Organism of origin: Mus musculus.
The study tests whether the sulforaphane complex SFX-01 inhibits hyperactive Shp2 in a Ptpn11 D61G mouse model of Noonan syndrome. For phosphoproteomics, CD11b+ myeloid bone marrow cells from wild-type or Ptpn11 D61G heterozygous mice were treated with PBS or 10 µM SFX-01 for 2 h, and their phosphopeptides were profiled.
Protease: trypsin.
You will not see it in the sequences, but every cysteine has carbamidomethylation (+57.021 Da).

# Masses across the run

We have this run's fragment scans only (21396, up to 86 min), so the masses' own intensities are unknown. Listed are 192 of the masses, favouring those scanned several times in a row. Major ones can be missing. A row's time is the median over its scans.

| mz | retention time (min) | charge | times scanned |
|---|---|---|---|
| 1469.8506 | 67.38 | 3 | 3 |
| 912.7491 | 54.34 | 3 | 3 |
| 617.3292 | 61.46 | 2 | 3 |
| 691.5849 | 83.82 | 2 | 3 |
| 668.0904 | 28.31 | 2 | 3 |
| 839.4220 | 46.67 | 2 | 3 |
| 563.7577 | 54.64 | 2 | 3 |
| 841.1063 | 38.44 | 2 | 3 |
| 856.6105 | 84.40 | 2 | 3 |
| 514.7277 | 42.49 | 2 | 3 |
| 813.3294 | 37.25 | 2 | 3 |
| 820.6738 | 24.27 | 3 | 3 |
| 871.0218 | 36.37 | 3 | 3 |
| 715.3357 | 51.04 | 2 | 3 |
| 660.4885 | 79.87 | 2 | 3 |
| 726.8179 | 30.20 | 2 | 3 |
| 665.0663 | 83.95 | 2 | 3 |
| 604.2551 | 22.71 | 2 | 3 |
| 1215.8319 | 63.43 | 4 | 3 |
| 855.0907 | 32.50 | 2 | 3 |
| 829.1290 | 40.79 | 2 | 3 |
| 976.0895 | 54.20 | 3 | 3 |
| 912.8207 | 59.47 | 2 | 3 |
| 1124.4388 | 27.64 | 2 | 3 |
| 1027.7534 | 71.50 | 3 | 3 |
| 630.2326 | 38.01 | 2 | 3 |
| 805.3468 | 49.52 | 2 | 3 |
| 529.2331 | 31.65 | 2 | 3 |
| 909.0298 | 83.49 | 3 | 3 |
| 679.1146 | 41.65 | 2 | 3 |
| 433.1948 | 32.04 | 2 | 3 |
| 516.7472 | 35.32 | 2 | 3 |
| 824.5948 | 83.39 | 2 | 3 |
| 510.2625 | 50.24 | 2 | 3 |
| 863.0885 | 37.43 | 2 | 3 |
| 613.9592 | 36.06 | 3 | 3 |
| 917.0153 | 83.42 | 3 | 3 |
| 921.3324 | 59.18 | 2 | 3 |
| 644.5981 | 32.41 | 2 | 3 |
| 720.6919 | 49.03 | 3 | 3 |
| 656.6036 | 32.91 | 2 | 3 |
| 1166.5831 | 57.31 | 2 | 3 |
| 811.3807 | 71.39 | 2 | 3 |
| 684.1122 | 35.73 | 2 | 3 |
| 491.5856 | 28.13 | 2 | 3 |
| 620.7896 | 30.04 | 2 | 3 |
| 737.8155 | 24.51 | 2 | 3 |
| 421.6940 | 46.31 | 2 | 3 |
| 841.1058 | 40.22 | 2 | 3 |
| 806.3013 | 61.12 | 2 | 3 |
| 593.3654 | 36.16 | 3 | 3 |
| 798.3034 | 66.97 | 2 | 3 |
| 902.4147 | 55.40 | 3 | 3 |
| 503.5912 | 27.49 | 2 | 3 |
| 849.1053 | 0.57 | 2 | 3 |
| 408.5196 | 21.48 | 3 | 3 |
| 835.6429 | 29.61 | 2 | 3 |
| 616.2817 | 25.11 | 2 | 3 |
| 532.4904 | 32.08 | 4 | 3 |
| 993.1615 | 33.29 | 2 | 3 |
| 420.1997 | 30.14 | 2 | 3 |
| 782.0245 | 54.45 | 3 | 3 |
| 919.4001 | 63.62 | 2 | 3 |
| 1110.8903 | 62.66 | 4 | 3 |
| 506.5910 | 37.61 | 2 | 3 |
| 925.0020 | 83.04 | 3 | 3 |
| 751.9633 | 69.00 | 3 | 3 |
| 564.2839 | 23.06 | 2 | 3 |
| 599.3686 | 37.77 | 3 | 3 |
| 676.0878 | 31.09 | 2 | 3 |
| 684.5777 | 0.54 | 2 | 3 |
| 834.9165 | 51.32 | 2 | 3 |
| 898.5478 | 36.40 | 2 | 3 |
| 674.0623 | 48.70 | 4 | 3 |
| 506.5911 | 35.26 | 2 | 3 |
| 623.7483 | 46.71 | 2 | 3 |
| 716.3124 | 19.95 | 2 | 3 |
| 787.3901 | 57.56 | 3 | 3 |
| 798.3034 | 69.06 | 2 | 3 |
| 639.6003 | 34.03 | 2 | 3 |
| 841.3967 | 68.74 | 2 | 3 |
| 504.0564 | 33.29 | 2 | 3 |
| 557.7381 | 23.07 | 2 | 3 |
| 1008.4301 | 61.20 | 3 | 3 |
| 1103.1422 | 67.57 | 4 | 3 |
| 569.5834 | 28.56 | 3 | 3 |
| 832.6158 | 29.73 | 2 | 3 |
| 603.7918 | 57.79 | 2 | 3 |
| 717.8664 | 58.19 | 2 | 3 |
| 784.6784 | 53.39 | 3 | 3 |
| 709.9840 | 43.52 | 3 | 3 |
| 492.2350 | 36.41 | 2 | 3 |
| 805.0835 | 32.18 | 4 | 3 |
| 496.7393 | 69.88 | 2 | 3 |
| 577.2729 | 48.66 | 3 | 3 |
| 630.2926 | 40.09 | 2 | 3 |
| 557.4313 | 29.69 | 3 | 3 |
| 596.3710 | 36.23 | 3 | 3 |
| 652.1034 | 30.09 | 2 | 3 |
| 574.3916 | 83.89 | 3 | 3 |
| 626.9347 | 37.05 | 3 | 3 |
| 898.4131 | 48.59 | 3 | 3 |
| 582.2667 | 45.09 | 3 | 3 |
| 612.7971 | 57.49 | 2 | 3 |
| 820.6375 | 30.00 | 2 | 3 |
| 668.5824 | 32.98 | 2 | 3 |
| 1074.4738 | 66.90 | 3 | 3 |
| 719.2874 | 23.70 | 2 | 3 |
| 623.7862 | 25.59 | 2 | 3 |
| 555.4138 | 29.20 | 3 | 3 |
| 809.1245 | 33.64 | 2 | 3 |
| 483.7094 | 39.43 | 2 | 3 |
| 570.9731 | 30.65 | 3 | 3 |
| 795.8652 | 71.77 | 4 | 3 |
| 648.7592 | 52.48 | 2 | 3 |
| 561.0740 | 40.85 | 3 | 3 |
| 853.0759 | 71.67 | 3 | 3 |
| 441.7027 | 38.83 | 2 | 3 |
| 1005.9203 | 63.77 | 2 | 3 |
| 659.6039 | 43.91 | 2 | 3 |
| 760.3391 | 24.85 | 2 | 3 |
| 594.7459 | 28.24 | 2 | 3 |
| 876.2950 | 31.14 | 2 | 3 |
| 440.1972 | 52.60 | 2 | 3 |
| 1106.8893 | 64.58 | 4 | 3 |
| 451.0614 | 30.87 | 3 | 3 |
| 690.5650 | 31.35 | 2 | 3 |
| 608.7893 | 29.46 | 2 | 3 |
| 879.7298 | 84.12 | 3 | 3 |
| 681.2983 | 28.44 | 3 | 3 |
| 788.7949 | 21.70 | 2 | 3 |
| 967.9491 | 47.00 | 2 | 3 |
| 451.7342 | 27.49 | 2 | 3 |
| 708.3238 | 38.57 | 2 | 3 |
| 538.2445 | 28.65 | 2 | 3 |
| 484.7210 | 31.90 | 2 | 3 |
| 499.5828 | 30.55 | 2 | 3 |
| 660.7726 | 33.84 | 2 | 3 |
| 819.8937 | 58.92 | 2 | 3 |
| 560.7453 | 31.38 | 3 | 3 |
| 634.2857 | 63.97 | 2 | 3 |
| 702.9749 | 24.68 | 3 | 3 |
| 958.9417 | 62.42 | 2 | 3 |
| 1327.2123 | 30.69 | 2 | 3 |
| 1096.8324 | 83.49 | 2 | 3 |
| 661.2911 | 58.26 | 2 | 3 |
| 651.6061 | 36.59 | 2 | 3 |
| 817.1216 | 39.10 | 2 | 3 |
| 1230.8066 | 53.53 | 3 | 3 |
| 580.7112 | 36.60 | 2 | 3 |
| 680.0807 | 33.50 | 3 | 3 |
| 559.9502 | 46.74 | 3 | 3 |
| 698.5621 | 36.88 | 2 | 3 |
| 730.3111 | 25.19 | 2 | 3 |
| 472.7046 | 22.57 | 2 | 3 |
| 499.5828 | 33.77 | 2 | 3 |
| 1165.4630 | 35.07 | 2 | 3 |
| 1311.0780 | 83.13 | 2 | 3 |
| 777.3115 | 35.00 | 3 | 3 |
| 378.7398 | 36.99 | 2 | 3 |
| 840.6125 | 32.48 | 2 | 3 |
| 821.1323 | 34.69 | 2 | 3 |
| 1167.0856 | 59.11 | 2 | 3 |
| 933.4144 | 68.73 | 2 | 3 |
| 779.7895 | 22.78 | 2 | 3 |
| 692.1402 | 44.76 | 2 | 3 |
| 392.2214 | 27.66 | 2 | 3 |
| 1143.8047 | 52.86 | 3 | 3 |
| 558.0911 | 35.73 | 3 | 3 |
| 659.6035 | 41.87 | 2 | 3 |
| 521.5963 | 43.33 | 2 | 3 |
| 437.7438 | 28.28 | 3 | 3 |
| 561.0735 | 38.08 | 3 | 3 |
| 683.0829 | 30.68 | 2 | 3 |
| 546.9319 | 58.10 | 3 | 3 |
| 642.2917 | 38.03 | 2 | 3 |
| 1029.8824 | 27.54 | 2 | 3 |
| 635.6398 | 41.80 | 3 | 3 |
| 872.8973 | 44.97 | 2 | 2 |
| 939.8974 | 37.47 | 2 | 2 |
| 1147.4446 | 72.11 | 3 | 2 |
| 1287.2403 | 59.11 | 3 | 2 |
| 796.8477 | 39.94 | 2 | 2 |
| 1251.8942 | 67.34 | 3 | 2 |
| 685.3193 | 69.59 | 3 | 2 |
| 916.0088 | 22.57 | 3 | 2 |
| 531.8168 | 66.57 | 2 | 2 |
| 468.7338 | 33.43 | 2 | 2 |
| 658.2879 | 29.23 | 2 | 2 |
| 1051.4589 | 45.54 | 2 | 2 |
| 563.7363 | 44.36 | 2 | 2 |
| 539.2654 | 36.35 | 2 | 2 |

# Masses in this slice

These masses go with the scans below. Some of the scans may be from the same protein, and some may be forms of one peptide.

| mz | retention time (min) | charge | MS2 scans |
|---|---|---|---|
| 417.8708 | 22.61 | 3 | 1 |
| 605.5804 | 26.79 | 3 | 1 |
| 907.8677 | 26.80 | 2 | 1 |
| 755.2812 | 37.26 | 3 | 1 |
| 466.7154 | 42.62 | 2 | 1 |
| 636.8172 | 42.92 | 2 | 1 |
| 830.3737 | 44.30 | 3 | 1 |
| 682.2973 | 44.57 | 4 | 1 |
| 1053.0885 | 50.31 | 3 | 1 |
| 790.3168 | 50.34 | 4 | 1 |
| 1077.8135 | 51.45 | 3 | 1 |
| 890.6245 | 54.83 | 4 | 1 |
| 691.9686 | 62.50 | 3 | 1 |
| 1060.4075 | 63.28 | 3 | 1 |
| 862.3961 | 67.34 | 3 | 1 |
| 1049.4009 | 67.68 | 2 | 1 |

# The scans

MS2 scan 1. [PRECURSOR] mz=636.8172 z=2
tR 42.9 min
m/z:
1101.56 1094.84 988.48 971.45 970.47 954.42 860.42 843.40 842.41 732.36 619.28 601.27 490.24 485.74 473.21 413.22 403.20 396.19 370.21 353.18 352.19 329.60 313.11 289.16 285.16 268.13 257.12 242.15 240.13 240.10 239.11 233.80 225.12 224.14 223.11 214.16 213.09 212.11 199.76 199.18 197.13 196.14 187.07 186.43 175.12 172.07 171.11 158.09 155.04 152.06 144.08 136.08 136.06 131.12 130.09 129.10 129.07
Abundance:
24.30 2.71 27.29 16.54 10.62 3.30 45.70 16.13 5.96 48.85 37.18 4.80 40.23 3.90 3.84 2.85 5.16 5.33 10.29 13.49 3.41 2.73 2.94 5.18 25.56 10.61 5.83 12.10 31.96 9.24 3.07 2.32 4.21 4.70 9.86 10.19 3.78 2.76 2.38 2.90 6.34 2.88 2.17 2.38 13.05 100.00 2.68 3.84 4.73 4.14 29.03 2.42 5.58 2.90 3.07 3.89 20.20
Fragment matches: 175.12: y1 +R, 289.16: y2 +N, 403.20: y3 +N, 490.24: y4 +S, 619.28: y5 +E, 732.36: y6 +L, 860.42: y7 +Q, 988.48: y8 +Q, 1101.56: y9 +I, 172.07: b1 +(+43.01)-Q, 285.16: b2 +I, 413.22: b3 +Q, 158.09: y1-NH3, 473.21: y4-NH3, 601.27: y5-H2O, 842.41: y7-H2O, 843.40: y7-NH3, 970.47: y8-H2O, 971.45: y8-NH3, 485.74: y8-H2O++, 268.13: b2-NH3, 396.19: b3-NH3, 144.08: a1, 214.16: IQ-CO internal, 242.15: IQ internal, 257.12: QQ internal, 370.21: IQQ internal
Peptide call: (+43.01)-QIQQLESNNR
Reliability: fairly high

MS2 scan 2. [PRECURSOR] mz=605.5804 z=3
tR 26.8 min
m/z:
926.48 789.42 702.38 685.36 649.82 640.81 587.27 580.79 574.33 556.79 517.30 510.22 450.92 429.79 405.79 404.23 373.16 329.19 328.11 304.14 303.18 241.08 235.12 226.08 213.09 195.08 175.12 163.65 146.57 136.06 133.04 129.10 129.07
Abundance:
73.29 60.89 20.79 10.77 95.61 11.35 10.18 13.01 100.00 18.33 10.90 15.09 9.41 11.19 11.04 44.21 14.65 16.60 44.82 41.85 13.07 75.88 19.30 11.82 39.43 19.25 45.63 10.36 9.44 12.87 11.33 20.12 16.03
Fragment matches: 175.12: y1 +R, 303.18: y2 +Q, 404.23: y3 +T, 517.30: y4 +L, 574.33: y5 +G, 702.38: y6 +Q, 789.42: y7 +S, 926.48: y8 +H, 580.79: y10++ +PH, 241.08: b2 +(-17.03)-QE, 328.11: b3 +S, 685.36: y6-NH3, 213.09: a2, 235.12: PH internal, 133.04: imm(C(cam))
Peptide call: (-17.03)-QESCS(+79.97)PHHSQGLTQR
Reliability: fairly high

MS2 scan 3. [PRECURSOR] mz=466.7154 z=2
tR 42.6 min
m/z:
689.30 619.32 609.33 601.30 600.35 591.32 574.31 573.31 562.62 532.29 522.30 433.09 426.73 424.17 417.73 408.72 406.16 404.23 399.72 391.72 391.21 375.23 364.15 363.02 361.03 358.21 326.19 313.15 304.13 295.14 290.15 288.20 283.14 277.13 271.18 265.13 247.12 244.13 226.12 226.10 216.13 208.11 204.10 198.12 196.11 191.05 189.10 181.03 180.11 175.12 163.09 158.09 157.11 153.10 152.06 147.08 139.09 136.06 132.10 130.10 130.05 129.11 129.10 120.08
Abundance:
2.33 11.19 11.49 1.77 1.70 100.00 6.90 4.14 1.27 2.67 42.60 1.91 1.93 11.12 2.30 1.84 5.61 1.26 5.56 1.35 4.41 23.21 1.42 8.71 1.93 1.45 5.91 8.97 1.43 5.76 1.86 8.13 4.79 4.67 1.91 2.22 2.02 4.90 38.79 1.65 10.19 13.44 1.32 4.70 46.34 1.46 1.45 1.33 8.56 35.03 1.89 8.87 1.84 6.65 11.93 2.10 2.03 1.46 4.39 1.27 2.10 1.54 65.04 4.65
Fragment matches: 175.12: y1 +R, 288.20: y2 +I, 522.30: y4 +SF, 689.30: y5 +S(+79.97), 244.13: b2 +KD, 157.11: y1-H2O, 158.09: y1-NH3, 271.18: y2-NH3, 591.32: y5-H3PO4, 226.12: b2-H2O, 313.15: b3-H3PO4, 216.13: a2, 417.73: p-H3PO4++, 120.08: imm(F), 129.11: imm(R)
Peptide call: KDS(+79.97)SFIR
Reliability: low

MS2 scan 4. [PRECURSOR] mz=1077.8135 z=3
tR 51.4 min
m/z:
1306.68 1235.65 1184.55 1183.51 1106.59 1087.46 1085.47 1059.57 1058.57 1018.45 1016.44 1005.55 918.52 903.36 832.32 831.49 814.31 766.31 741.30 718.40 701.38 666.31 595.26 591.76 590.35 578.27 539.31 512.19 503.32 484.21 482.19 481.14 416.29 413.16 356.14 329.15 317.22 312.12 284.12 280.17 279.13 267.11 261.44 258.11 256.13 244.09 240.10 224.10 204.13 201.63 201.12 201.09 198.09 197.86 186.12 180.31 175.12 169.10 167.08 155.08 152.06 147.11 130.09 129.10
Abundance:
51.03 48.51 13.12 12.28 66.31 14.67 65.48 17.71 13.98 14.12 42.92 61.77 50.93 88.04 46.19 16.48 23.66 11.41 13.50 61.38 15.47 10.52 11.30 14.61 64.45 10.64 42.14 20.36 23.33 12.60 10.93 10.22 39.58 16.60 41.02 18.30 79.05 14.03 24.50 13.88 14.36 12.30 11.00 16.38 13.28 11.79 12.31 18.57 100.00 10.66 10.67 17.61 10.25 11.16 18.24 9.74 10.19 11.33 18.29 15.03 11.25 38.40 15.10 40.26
Fragment matches: 147.11: y1 +K, 204.13: y2 +G, 317.22: y3 +L, 416.29: y4 +V, 503.32: y5 +S, 590.35: y6 +S, 718.40: y7 +Q, 831.49: y8 +I, 918.52: y9 +S, 1005.55: y10 +S, 1106.59: y11 +T, 1235.65: y12 +E, 1306.68: y13 +A, 356.14: b3 +MSH, 832.32: b9, 903.36: b10 +A, 1016.44: b11 +L, 129.10: y1-H2O, 130.09: y1-NH3, 186.12: y2-H2O, 701.38: y7-NH3, 512.19: b5-H2O, 814.31: b9-H2O, 1085.47: b12-H3PO4, 591.76: b13-H3PO4++, 155.08: PG internal, 201.09: EA internal, 201.12: SI internal, 240.10: EQ-H2O internal, 258.11: EQ internal, 284.12: PGE internal, 329.15: AEQ internal
Peptide call: MSHSSSGSAALS(+79.97)PGEEAEQAETSSIQSSVLGK selected as M+2
Reliability: high

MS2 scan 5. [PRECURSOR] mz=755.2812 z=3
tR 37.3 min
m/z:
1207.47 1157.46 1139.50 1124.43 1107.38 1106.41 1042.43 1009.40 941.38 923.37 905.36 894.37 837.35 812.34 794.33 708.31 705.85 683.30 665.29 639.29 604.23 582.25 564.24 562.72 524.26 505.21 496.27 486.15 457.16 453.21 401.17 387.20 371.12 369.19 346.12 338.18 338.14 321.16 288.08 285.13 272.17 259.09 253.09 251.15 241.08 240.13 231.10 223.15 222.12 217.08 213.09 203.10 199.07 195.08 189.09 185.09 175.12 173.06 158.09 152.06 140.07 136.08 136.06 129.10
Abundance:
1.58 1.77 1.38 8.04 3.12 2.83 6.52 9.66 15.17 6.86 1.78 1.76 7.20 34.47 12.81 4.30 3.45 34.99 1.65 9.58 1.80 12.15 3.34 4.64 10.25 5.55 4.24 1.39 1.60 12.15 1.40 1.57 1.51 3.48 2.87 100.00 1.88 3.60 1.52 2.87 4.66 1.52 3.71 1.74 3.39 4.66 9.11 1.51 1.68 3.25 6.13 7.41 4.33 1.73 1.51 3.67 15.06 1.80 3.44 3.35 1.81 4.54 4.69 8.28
Fragment matches: 175.12: y1 +R, 338.18: y2 +Y, 453.21: y3 +D, 582.25: y4 +E, 683.30: y5 +T, 812.34: y6 +E, 941.38: y7 +E, 1042.43: y8 +T, 1157.46: y9 +D, 240.13: b2 +(-17.03)-QK, 387.20: b3 +F, 524.26: b4 +H, 639.29: b5 +D, 1107.38: b9, 158.09: y1-NH3, 321.16: y2-NH3, 564.24: y4-H2O, 665.29: y5-H2O, 794.33: y6-H2O, 923.37: y7-H2O, 222.12: b2-H2O, 369.19: b3-H2O, 708.31: b6-H3PO4, 837.35: b7-H3PO4, 894.37: b8-H3PO4, 1009.40: b9-H3PO4, 505.21: b9-H3PO4++, 1124.43: b10-H3PO4, 562.72: b10-H3PO4++, 496.27: a4, 173.06: GD internal, 189.09: DT-CO internal, 199.07: DT-H2O internal, 203.10: TE-CO internal, 213.09: TE-H2O internal, 217.08: DT internal, 231.10: TE internal, 241.08: EE-H2O internal, 253.09: HD internal, 259.09: EE internal, 285.13: FH internal, 288.08: GDD internal, 346.12: DTE internal, 136.08: imm(Y)
Peptide call: (-17.03)-QKFHDS(+79.97)EGDDTEETEDYR
Reliability: high

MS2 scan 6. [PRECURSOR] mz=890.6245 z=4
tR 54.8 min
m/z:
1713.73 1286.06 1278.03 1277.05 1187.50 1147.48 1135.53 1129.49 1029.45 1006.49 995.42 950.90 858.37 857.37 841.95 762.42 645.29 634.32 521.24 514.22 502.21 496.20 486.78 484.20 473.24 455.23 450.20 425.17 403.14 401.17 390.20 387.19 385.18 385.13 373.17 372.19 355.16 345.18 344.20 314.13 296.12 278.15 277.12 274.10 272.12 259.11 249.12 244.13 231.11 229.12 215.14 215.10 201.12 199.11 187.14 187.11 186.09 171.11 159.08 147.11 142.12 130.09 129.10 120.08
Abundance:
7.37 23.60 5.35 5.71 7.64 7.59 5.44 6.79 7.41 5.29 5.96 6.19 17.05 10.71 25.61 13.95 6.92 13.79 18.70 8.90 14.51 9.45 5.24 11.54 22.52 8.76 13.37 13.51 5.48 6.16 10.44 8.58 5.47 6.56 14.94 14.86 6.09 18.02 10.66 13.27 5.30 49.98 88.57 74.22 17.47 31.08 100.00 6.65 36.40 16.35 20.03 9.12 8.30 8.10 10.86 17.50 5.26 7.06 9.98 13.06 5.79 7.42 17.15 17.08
Fragment matches: 147.11: y1 +K, 278.15: y2 +M, 450.20: y4 +GD, 521.24: y5 +A, 634.32: y6 +L, 762.42: y7 +K, 1006.49: y9 +ED, 1135.53: y10 +E, 858.37: y30++++, 277.12: b2 +EF, 390.20: b3 +I, 129.10: y1-H2O, 130.09: y1-NH3, 1713.73: y15-H3PO4, 857.37: y15-H3PO4++, 1029.45: y18-H3PO4++, 1129.49: y20-H3PO4++, 1286.06: y23-H3PO4++, 259.11: b2-H2O, 372.19: b3-H2O, 473.24: b4-H2O, 645.29: b6-H2O, 249.12: a2, 159.08: TG internal, 171.11: PT-CO internal, 187.11: DV-CO internal, 187.14: IT-CO internal, 199.11: PT internal, 201.12: VE-CO internal, 215.10: DV internal, 215.14: IT internal, 229.12: VE internal, 244.13: DK internal, 272.12: GDV internal, 274.10: TGD internal, 296.12: PTD-H2O internal, 314.13: PTD internal, 387.19: ITGD internal, 401.17: GDVE internal, 403.14: DAES internal, 502.21: EEDK internal, 514.22: PTDAE internal, 120.08: imm(F)
Peptide call: EFITGDVEPTDAESAWHS(+79.97)ENEEEDKLAGDMK
Reliability: fairly high

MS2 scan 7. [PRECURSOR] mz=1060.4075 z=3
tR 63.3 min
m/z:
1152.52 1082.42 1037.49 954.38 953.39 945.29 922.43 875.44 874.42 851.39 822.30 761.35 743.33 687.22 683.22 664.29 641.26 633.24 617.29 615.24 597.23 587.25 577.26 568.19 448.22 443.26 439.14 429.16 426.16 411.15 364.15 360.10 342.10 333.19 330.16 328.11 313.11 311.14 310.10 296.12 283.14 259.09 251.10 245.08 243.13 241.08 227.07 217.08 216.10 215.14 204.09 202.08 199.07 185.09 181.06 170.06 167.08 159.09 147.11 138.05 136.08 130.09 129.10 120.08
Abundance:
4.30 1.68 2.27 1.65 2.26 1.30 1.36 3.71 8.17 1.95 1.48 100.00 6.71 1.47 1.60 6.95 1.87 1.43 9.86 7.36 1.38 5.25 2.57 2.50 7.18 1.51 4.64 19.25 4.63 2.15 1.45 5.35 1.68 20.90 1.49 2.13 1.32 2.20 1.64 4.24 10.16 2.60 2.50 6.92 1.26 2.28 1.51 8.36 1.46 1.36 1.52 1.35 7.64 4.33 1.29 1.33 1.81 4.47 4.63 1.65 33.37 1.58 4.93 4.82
Fragment matches: 147.11: y1 +K, 333.19: y2 +W, 448.22: y3 +D, 577.26: y4 +E, 664.29: y5 +S, 761.35: y6 +P, 874.42: y7 +I, 1037.49: y8 +Y, 1152.52: y9 +D, 311.14: b2 +YF, 426.16: b3 +D, 641.26: b5 +TN, 129.10: y1-H2O, 130.09: y1-NH3, 216.10: y3-NH3++, 743.33: y6-H2O, 953.39: b8-NH3, 1082.42: b9-NH3, 283.14: a2, 167.08: PS-H2O internal, 185.09: PS internal, 199.07: DT-H2O internal, 202.08: NS internal, 215.14: EI-CO internal, 217.08: DT internal, 227.07: ED-H2O internal, 241.08: EE-H2O internal, 243.13: EI internal, 245.08: ED internal, 259.09: EE internal, 330.16: SEI internal, 342.10: DED-H2O internal, 360.10: DED internal, 364.15: FDT internal, 429.16: PSED internal, 615.24: PSEDW internal, 120.08: imm(F), 136.08: imm(Y), 159.09: imm(W)
Peptide call: YFDTNSEIEEES(+79.97)EEDEDYIPSEDWK selected as M+1
Reliability: medium
Close rivals: YFDTNS(+79.97)EIEEESEEDEDYIPSEDWK selected as M+1 (very low)

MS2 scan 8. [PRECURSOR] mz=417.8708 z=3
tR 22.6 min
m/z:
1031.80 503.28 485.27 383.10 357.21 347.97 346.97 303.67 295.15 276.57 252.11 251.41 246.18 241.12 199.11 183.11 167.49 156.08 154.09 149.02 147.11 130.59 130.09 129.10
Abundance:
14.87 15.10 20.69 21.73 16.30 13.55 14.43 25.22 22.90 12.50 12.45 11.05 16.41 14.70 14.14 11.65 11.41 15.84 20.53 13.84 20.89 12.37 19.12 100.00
Fragment matches: 147.11: y1 +K, 246.18: y2 +V, 503.28: y4 +EQ, 357.21: b3 +KEV, 485.27: b4 +Q, 129.10: y1-H2O, 130.09: y1-NH3, 241.12: b2-NH3
Peptide call: KEVQS(+79.97)PEQVK
Reliability: high

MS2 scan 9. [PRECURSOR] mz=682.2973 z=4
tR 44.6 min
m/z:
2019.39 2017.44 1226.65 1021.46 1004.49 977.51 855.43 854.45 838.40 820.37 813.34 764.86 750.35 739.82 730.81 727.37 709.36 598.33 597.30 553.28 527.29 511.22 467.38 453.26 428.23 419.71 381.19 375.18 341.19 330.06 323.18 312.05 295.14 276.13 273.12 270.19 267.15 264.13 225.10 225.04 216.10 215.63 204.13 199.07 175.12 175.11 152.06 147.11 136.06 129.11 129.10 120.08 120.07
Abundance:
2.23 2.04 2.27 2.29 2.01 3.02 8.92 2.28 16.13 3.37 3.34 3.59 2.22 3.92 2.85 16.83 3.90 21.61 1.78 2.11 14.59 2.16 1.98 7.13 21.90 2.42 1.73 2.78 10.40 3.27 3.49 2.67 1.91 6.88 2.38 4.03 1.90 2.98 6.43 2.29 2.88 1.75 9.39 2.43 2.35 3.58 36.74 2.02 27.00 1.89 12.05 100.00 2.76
Fragment matches: 147.11: y1 +K, 204.13: y2 +G, 341.19: y3 +H, 428.23: y4 +S, 527.29: y5 +V, 598.33: y6 +A, 727.37: y7 +E, 855.43: y8 +Q, 270.19: b2 +RI, 129.10: y1-H2O, 709.36: y7-H2O, 838.40: y8-NH3, 453.26: b4-H3PO4, 597.30: b6-H3PO4, 511.22: b9-H3PO4++, 739.82: b14-H3PO4++, 813.34: b15-H3PO4++, 129.11: a1, 225.10: SH internal, 267.15: FF-CO internal, 276.13: FQ internal, 295.14: FF internal, 120.08: imm(F)
Peptide call: RINS(+79.97)SGKES(+79.97)PGSSEFFQEAVSHGK selected as M+1
Reliability: medium
Close rivals: RINSS(+79.97)GKES(+79.97)PGSSEFFQEAVSHGK selected as M+1 (very low)

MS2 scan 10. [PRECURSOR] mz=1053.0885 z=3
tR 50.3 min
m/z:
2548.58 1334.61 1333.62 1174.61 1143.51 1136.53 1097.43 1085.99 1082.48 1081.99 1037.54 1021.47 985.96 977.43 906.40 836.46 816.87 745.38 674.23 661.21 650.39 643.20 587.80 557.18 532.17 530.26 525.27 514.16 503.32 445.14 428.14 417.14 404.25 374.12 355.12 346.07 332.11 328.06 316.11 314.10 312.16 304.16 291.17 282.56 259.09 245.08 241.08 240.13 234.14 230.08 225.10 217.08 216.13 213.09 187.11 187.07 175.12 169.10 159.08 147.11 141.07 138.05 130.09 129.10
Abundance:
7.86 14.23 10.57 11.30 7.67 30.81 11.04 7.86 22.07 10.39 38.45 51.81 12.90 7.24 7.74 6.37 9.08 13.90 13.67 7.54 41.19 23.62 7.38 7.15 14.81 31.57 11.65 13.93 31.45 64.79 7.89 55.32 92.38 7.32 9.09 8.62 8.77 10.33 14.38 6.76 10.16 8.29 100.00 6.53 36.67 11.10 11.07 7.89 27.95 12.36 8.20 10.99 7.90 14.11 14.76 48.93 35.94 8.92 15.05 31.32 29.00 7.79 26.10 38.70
Fragment matches: 147.11: y1 +K, 234.14: y2 +S, 291.17: y3 +G, 404.25: y4 +I, 503.32: y5 +V, 650.39: y6 +F, 836.46: y7 +W, 1037.54: y9 +SN, 1174.61: y10 +H, 587.80: y10++, 985.96: y18++, 187.07: b2 +AD, 316.11: b3 +E, 674.23: b6 +END, 129.10: y1-H2O, 130.09: y1-NH3, 216.13: y2-H2O, 816.87: y15-NH3++, 1085.99: y20-H3PO4++, 159.08: a2, 217.08: DE-CO internal, 225.10: SH internal, 230.08: ND internal, 241.08: EE-H2O internal, 245.08: DE internal, 259.09: EE internal, 374.12: DEE internal
Peptide call: ADEENDSQMS(+79.97)PSHSSADDHSNWFVIGSK
Reliability: fairly high
Close rivals: ADEENDS(+79.97)QMSPSHSSADDHSNWFVIGSK (very low)

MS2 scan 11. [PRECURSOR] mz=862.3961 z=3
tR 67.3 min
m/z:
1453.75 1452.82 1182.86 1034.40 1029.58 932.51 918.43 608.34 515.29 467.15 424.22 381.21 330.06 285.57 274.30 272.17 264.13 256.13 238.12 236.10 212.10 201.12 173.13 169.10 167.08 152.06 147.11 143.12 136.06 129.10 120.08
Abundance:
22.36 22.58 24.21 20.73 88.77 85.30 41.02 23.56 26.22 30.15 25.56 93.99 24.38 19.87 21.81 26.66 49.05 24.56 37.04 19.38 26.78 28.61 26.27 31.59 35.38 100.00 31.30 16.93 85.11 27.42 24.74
Fragment matches: 147.11: y1 +K, 381.21: y3 +SF, 608.34: y6 +AGV, 932.51: y9 +PQV, 1029.58: y10 +P, 515.29: y10++, 212.10: b3 +GPG, 129.10: y1-H2O, 238.12: PAS-H2O internal, 256.13: PAS internal, 120.08: imm(F)
Peptide call: GPGSS(+79.97)PETAGIPASVS(+79.97)PPQVAGVSFK selected as M+1
Reliability: very low
Close rivals: GPGSSPETAGIPAS(+79.97)VS(+79.97)PPQVAGVSFK selected as M+1 (very low); GPGSS(+79.97)PETAGIPAS(+79.97)VSPPQVAGVSFK selected as M+1 (very low); GPGS(+79.97)SPETAGIPASVS(+79.97)PPQVAGVSFK selected as M+1 (very low)

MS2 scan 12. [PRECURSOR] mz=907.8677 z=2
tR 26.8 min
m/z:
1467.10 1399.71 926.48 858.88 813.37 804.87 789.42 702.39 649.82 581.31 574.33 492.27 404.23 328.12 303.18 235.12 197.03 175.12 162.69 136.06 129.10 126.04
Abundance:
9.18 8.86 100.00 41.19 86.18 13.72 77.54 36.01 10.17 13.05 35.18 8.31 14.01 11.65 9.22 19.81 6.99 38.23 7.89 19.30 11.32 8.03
Same neutral mass as scan 2, at another charge and at about the same time. Recurring here: scan 2's b3, y1, y2, y3, y5, y6, y7 and y8.
Fragment matches: 175.12: y1 +R, 303.18: y2 +Q, 404.23: y3 +T, 574.33: y5 +GL, 702.39: y6 +Q, 789.42: y7 +S, 926.48: y8 +H, 328.12: b3 +(-17.03)-QES, 858.88: p-H3PO4++, 235.12: PH internal
Peptide call: (-17.03)-QESCS(+79.97)PHHSQGLTQR
Reliability: fairly high

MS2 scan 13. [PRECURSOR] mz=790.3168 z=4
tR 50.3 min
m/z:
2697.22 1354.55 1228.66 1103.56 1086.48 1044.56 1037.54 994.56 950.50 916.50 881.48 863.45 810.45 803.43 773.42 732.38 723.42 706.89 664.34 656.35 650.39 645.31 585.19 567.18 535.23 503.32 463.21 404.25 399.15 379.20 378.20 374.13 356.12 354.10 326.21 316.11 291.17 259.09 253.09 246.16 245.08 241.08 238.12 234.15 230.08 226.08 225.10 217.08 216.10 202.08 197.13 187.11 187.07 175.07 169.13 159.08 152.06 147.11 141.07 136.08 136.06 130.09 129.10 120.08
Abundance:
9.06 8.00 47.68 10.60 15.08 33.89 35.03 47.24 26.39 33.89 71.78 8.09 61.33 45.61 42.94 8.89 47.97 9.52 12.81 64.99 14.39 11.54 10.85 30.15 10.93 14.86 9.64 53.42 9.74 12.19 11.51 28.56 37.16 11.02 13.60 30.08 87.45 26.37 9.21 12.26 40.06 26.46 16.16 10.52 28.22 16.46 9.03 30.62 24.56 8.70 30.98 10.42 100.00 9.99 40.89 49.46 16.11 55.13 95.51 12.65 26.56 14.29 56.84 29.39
Fragment matches: 147.11: y1 +K, 234.15: y2 +S, 291.17: y3 +G, 404.25: y4 +I, 503.32: y5 +V, 650.39: y6 +F, 950.50: y8 +NW, 1037.54: y9 +S, 645.31: y11++ +DH, 187.07: b2 +AD, 316.11: b3 +E, 129.10: y1-H2O, 130.09: y1-NH3, 159.08: a2, 535.23: SNWF internal, 120.08: imm(F)
Peptide call: ADEENDSQMS(+79.97)PSHSSADDHSNWFVIGSK selected as M+1
Reliability: low
Close rivals: ADEENDS(+79.97)QMSPSHSSADDHSNWFVIGSK selected as M+1 (very low); ADEENDSQMSPS(+79.97)HSSADDHSNWFVIGSK selected as M+1 (very low); ADEENDSQMSPSHSS(+79.97)ADDHSNWFVIGSK selected as M+1 (very low)

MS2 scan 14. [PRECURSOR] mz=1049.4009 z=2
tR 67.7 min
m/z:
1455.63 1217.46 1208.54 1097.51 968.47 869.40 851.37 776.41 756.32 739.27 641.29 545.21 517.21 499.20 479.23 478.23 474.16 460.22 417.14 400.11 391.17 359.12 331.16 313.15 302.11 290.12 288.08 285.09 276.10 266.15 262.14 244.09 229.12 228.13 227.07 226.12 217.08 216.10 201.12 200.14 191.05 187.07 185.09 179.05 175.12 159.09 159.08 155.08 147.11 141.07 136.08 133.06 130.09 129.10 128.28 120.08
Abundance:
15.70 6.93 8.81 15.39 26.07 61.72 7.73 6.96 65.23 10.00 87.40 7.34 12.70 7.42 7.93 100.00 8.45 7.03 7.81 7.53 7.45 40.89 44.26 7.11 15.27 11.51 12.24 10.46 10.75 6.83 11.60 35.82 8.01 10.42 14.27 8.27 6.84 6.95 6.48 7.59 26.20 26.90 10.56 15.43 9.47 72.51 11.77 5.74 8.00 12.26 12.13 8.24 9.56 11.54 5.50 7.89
Fragment matches: 147.11: y1 +K, 262.14: y2 +D, 739.27: y5 +YFS(+79.97), 187.07: b2 +AD, 244.09: b3 +G, 359.12: b4 +D, 129.10: y1-H2O, 130.09: y1-NH3, 331.16: y3-H3PO4, 478.23: y4-H3PO4, 641.29: y5-H3PO4, 756.32: y6-H3PO4, 869.40: y7-H3PO4, 968.47: y8-H3PO4, 1097.51: y9-H3PO4, 1455.63: y12-H3PO4, 159.08: a2, 216.10: a3, 201.12: EV-CO internal, 229.12: EV internal, 288.08: DGD internal, 302.11: DW internal, 417.14: DWD internal, 474.16: DGDW internal, 120.08: imm(F), 136.08: imm(Y), 159.09: imm(W)
Peptide call: ADGDWDDQEVLDYFS(+79.97)DK
Reliability: high

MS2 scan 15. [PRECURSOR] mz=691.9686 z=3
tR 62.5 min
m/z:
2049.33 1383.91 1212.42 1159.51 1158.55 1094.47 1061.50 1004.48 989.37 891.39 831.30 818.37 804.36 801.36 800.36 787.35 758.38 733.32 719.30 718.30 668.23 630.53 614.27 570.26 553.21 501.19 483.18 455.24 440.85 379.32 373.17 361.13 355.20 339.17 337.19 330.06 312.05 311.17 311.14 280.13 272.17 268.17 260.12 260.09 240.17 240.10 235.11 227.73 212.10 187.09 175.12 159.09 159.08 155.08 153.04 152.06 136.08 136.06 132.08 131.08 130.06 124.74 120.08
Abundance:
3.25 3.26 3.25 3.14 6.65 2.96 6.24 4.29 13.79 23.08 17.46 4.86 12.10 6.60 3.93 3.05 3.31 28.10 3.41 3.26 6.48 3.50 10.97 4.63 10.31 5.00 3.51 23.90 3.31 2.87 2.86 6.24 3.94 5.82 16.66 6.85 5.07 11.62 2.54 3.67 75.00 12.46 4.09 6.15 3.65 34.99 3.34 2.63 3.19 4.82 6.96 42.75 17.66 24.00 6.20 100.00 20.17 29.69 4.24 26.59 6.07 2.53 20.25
Fragment matches: 175.12: y1 +R, 272.17: y2 +P, 553.21: y4 +NS(+79.97), 668.23: y5 +D, 831.30: y6 +Y, 989.37: y8 +SA, 159.08: b2 +SA, 260.12: b3 +T, 818.37: b8, 455.24: y4-H3PO4, 570.26: y5-H3PO4, 733.32: y6-H3PO4, 804.36: y7-H3PO4, 891.39: y8-H3PO4, 1004.48: y9-H3PO4, 1061.50: y10-H3PO4, 1158.55: y11-H3PO4, 501.19: b6-H2O, 614.27: b7-H2O, 800.36: b8-H2O, 131.08: a2, 155.08: PG internal, 235.11: AY internal, 260.09: SGD internal, 268.17: PGL internal, 355.20: PGLS internal, 361.13: TSGD internal, 136.08: imm(Y), 159.09: imm(W)
Peptide call: SATSGDIWPGLSAYDNS(+79.97)PR
Reliability: high

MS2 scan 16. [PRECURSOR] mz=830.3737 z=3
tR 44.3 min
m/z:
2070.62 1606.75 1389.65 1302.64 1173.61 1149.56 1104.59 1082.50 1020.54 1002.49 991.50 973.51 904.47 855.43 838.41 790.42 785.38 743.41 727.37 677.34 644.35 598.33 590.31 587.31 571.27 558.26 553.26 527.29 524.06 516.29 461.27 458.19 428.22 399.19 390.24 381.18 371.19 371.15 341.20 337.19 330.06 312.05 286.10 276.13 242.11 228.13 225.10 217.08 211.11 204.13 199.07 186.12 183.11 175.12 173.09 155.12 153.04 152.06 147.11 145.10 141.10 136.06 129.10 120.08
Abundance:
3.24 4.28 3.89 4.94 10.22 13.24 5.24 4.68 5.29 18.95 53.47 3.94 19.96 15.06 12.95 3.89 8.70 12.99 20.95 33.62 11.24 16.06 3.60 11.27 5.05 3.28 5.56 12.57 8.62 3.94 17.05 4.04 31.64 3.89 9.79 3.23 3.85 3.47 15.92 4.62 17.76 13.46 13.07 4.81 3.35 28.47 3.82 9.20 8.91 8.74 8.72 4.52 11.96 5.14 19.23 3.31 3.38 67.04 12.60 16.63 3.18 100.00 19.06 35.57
Fragment matches: 147.11: y1 +K, 204.13: y2 +G, 341.20: y3 +H, 428.22: y4 +S, 527.29: y5 +V, 598.33: y6 +A, 727.37: y7 +E, 855.43: y8 +Q, 1002.49: y9 +F, 1149.56: y10 +F, 1606.75: y15, 228.13: b2 +IN, 587.31: b6, 129.10: y1-H2O, 186.12: y2-H2O, 838.41: y8-NH3, 1082.50: y21-H3PO4++, 211.11: b2-NH3, 785.38: b8-H3PO4, 242.11: PGS internal, 458.19: PGSSE internal, 120.08: imm(F)
Peptide call: INSSGKES(+79.97)PGSSEFFQEAVSHGK
Reliability: medium
Close rivals: INS(+79.97)SGKESPGSSEFFQEAVSHGK (very low); INSS(+79.97)GKESPGSSEFFQEAVSHGK (very low)

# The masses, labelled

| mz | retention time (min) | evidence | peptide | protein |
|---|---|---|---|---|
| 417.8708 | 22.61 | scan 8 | KEVQS(+79.97)PEQVK | Bclaf1 |
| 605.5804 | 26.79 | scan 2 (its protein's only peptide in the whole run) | (-17.03)-QESCS(+79.97)PHHSQGLTQR | Znf687 (rests on one peptide) |
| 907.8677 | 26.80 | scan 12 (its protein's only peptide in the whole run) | (-17.03)-QESCS(+79.97)PHHSQGLTQR | Znf687 (rests on one peptide) |
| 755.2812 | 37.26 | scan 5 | (-17.03)-QKFHDS(+79.97)EGDDTEETEDYR | Bclaf1 |
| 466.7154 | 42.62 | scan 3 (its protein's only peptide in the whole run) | KDS(+79.97)SFIR (uncertain) | C6, if the peptide is right (rests on one peptide) |
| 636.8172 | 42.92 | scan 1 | (+43.01)-QIQQLESNNR | Rock2 |
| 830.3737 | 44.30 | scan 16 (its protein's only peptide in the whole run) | INSSGKES(+79.97)PGSSEFFQEAVSHGK (site uncertain) | Mier1 (rests on one peptide) |
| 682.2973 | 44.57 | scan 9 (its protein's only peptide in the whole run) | RINS(+79.97)SGKES(+79.97)PGSSEFFQEAVSHGK selected as M+1 (site uncertain) | Mier1 (rests on one peptide) |
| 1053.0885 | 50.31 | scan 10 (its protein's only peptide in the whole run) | ADEENDSQMS(+79.97)PSHSSADDHSNWFVIGSK (site uncertain) | Supt20h (rests on one peptide) |
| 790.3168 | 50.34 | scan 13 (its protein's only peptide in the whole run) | ADEENDSQMS(+79.97)PSHSSADDHSNWFVIGSK selected as M+1 (uncertain) | Supt20h, if the peptide is right (rests on one peptide) |
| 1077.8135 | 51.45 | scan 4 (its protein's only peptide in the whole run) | MSHSSSGSAALS(+79.97)PGEEAEQAETSSIQSSVLGK selected as M+2 | Supt20h (rests on one peptide) |
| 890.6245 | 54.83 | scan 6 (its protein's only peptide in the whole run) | EFITGDVEPTDAESAWHS(+79.97)ENEEEDKLAGDMK | Nap1l4 (rests on one peptide) |
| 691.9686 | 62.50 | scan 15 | SATSGDIWPGLSAYDNS(+79.97)PR | Bclaf1 |
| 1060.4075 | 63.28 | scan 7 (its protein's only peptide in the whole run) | YFDTNSEIEEES(+79.97)EEDEDYIPSEDWK selected as M+1 (site uncertain) | Mier1 (rests on one peptide) |
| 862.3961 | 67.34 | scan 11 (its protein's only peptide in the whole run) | GPGSS(+79.97)PETAGIPASVS(+79.97)PPQVAGVSFK selected as M+1 (only a guess) | Znf687, if the peptide is right (rests on one peptide) |
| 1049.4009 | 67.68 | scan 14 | ADGDWDDQEVLDYFS(+79.97)DK | Bclaf1 |

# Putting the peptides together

- Scans 4 and 10: 2 peptides of Transcription factor SPT20 homolog (Supt20h, Q7TT00). These scans cover residues 372-399 and 423-454 of its 530 residues. Scan 13 may belong here too.
- Scans 5, 8, 14 and 15: 4 peptides of Bcl-2-associated transcription factor 1 (Bclaf1, Q8K019). These scans cover residues 205-223, 369-385, 390-407 and 490-499 of its 919 residues.
- Scans 7, 9 and 16: 3 peptides of Mesoderm induction early response protein 1 (Mier1, Q5UAK0). These scans cover residues 154-178 and 479-502 of its 511 residues.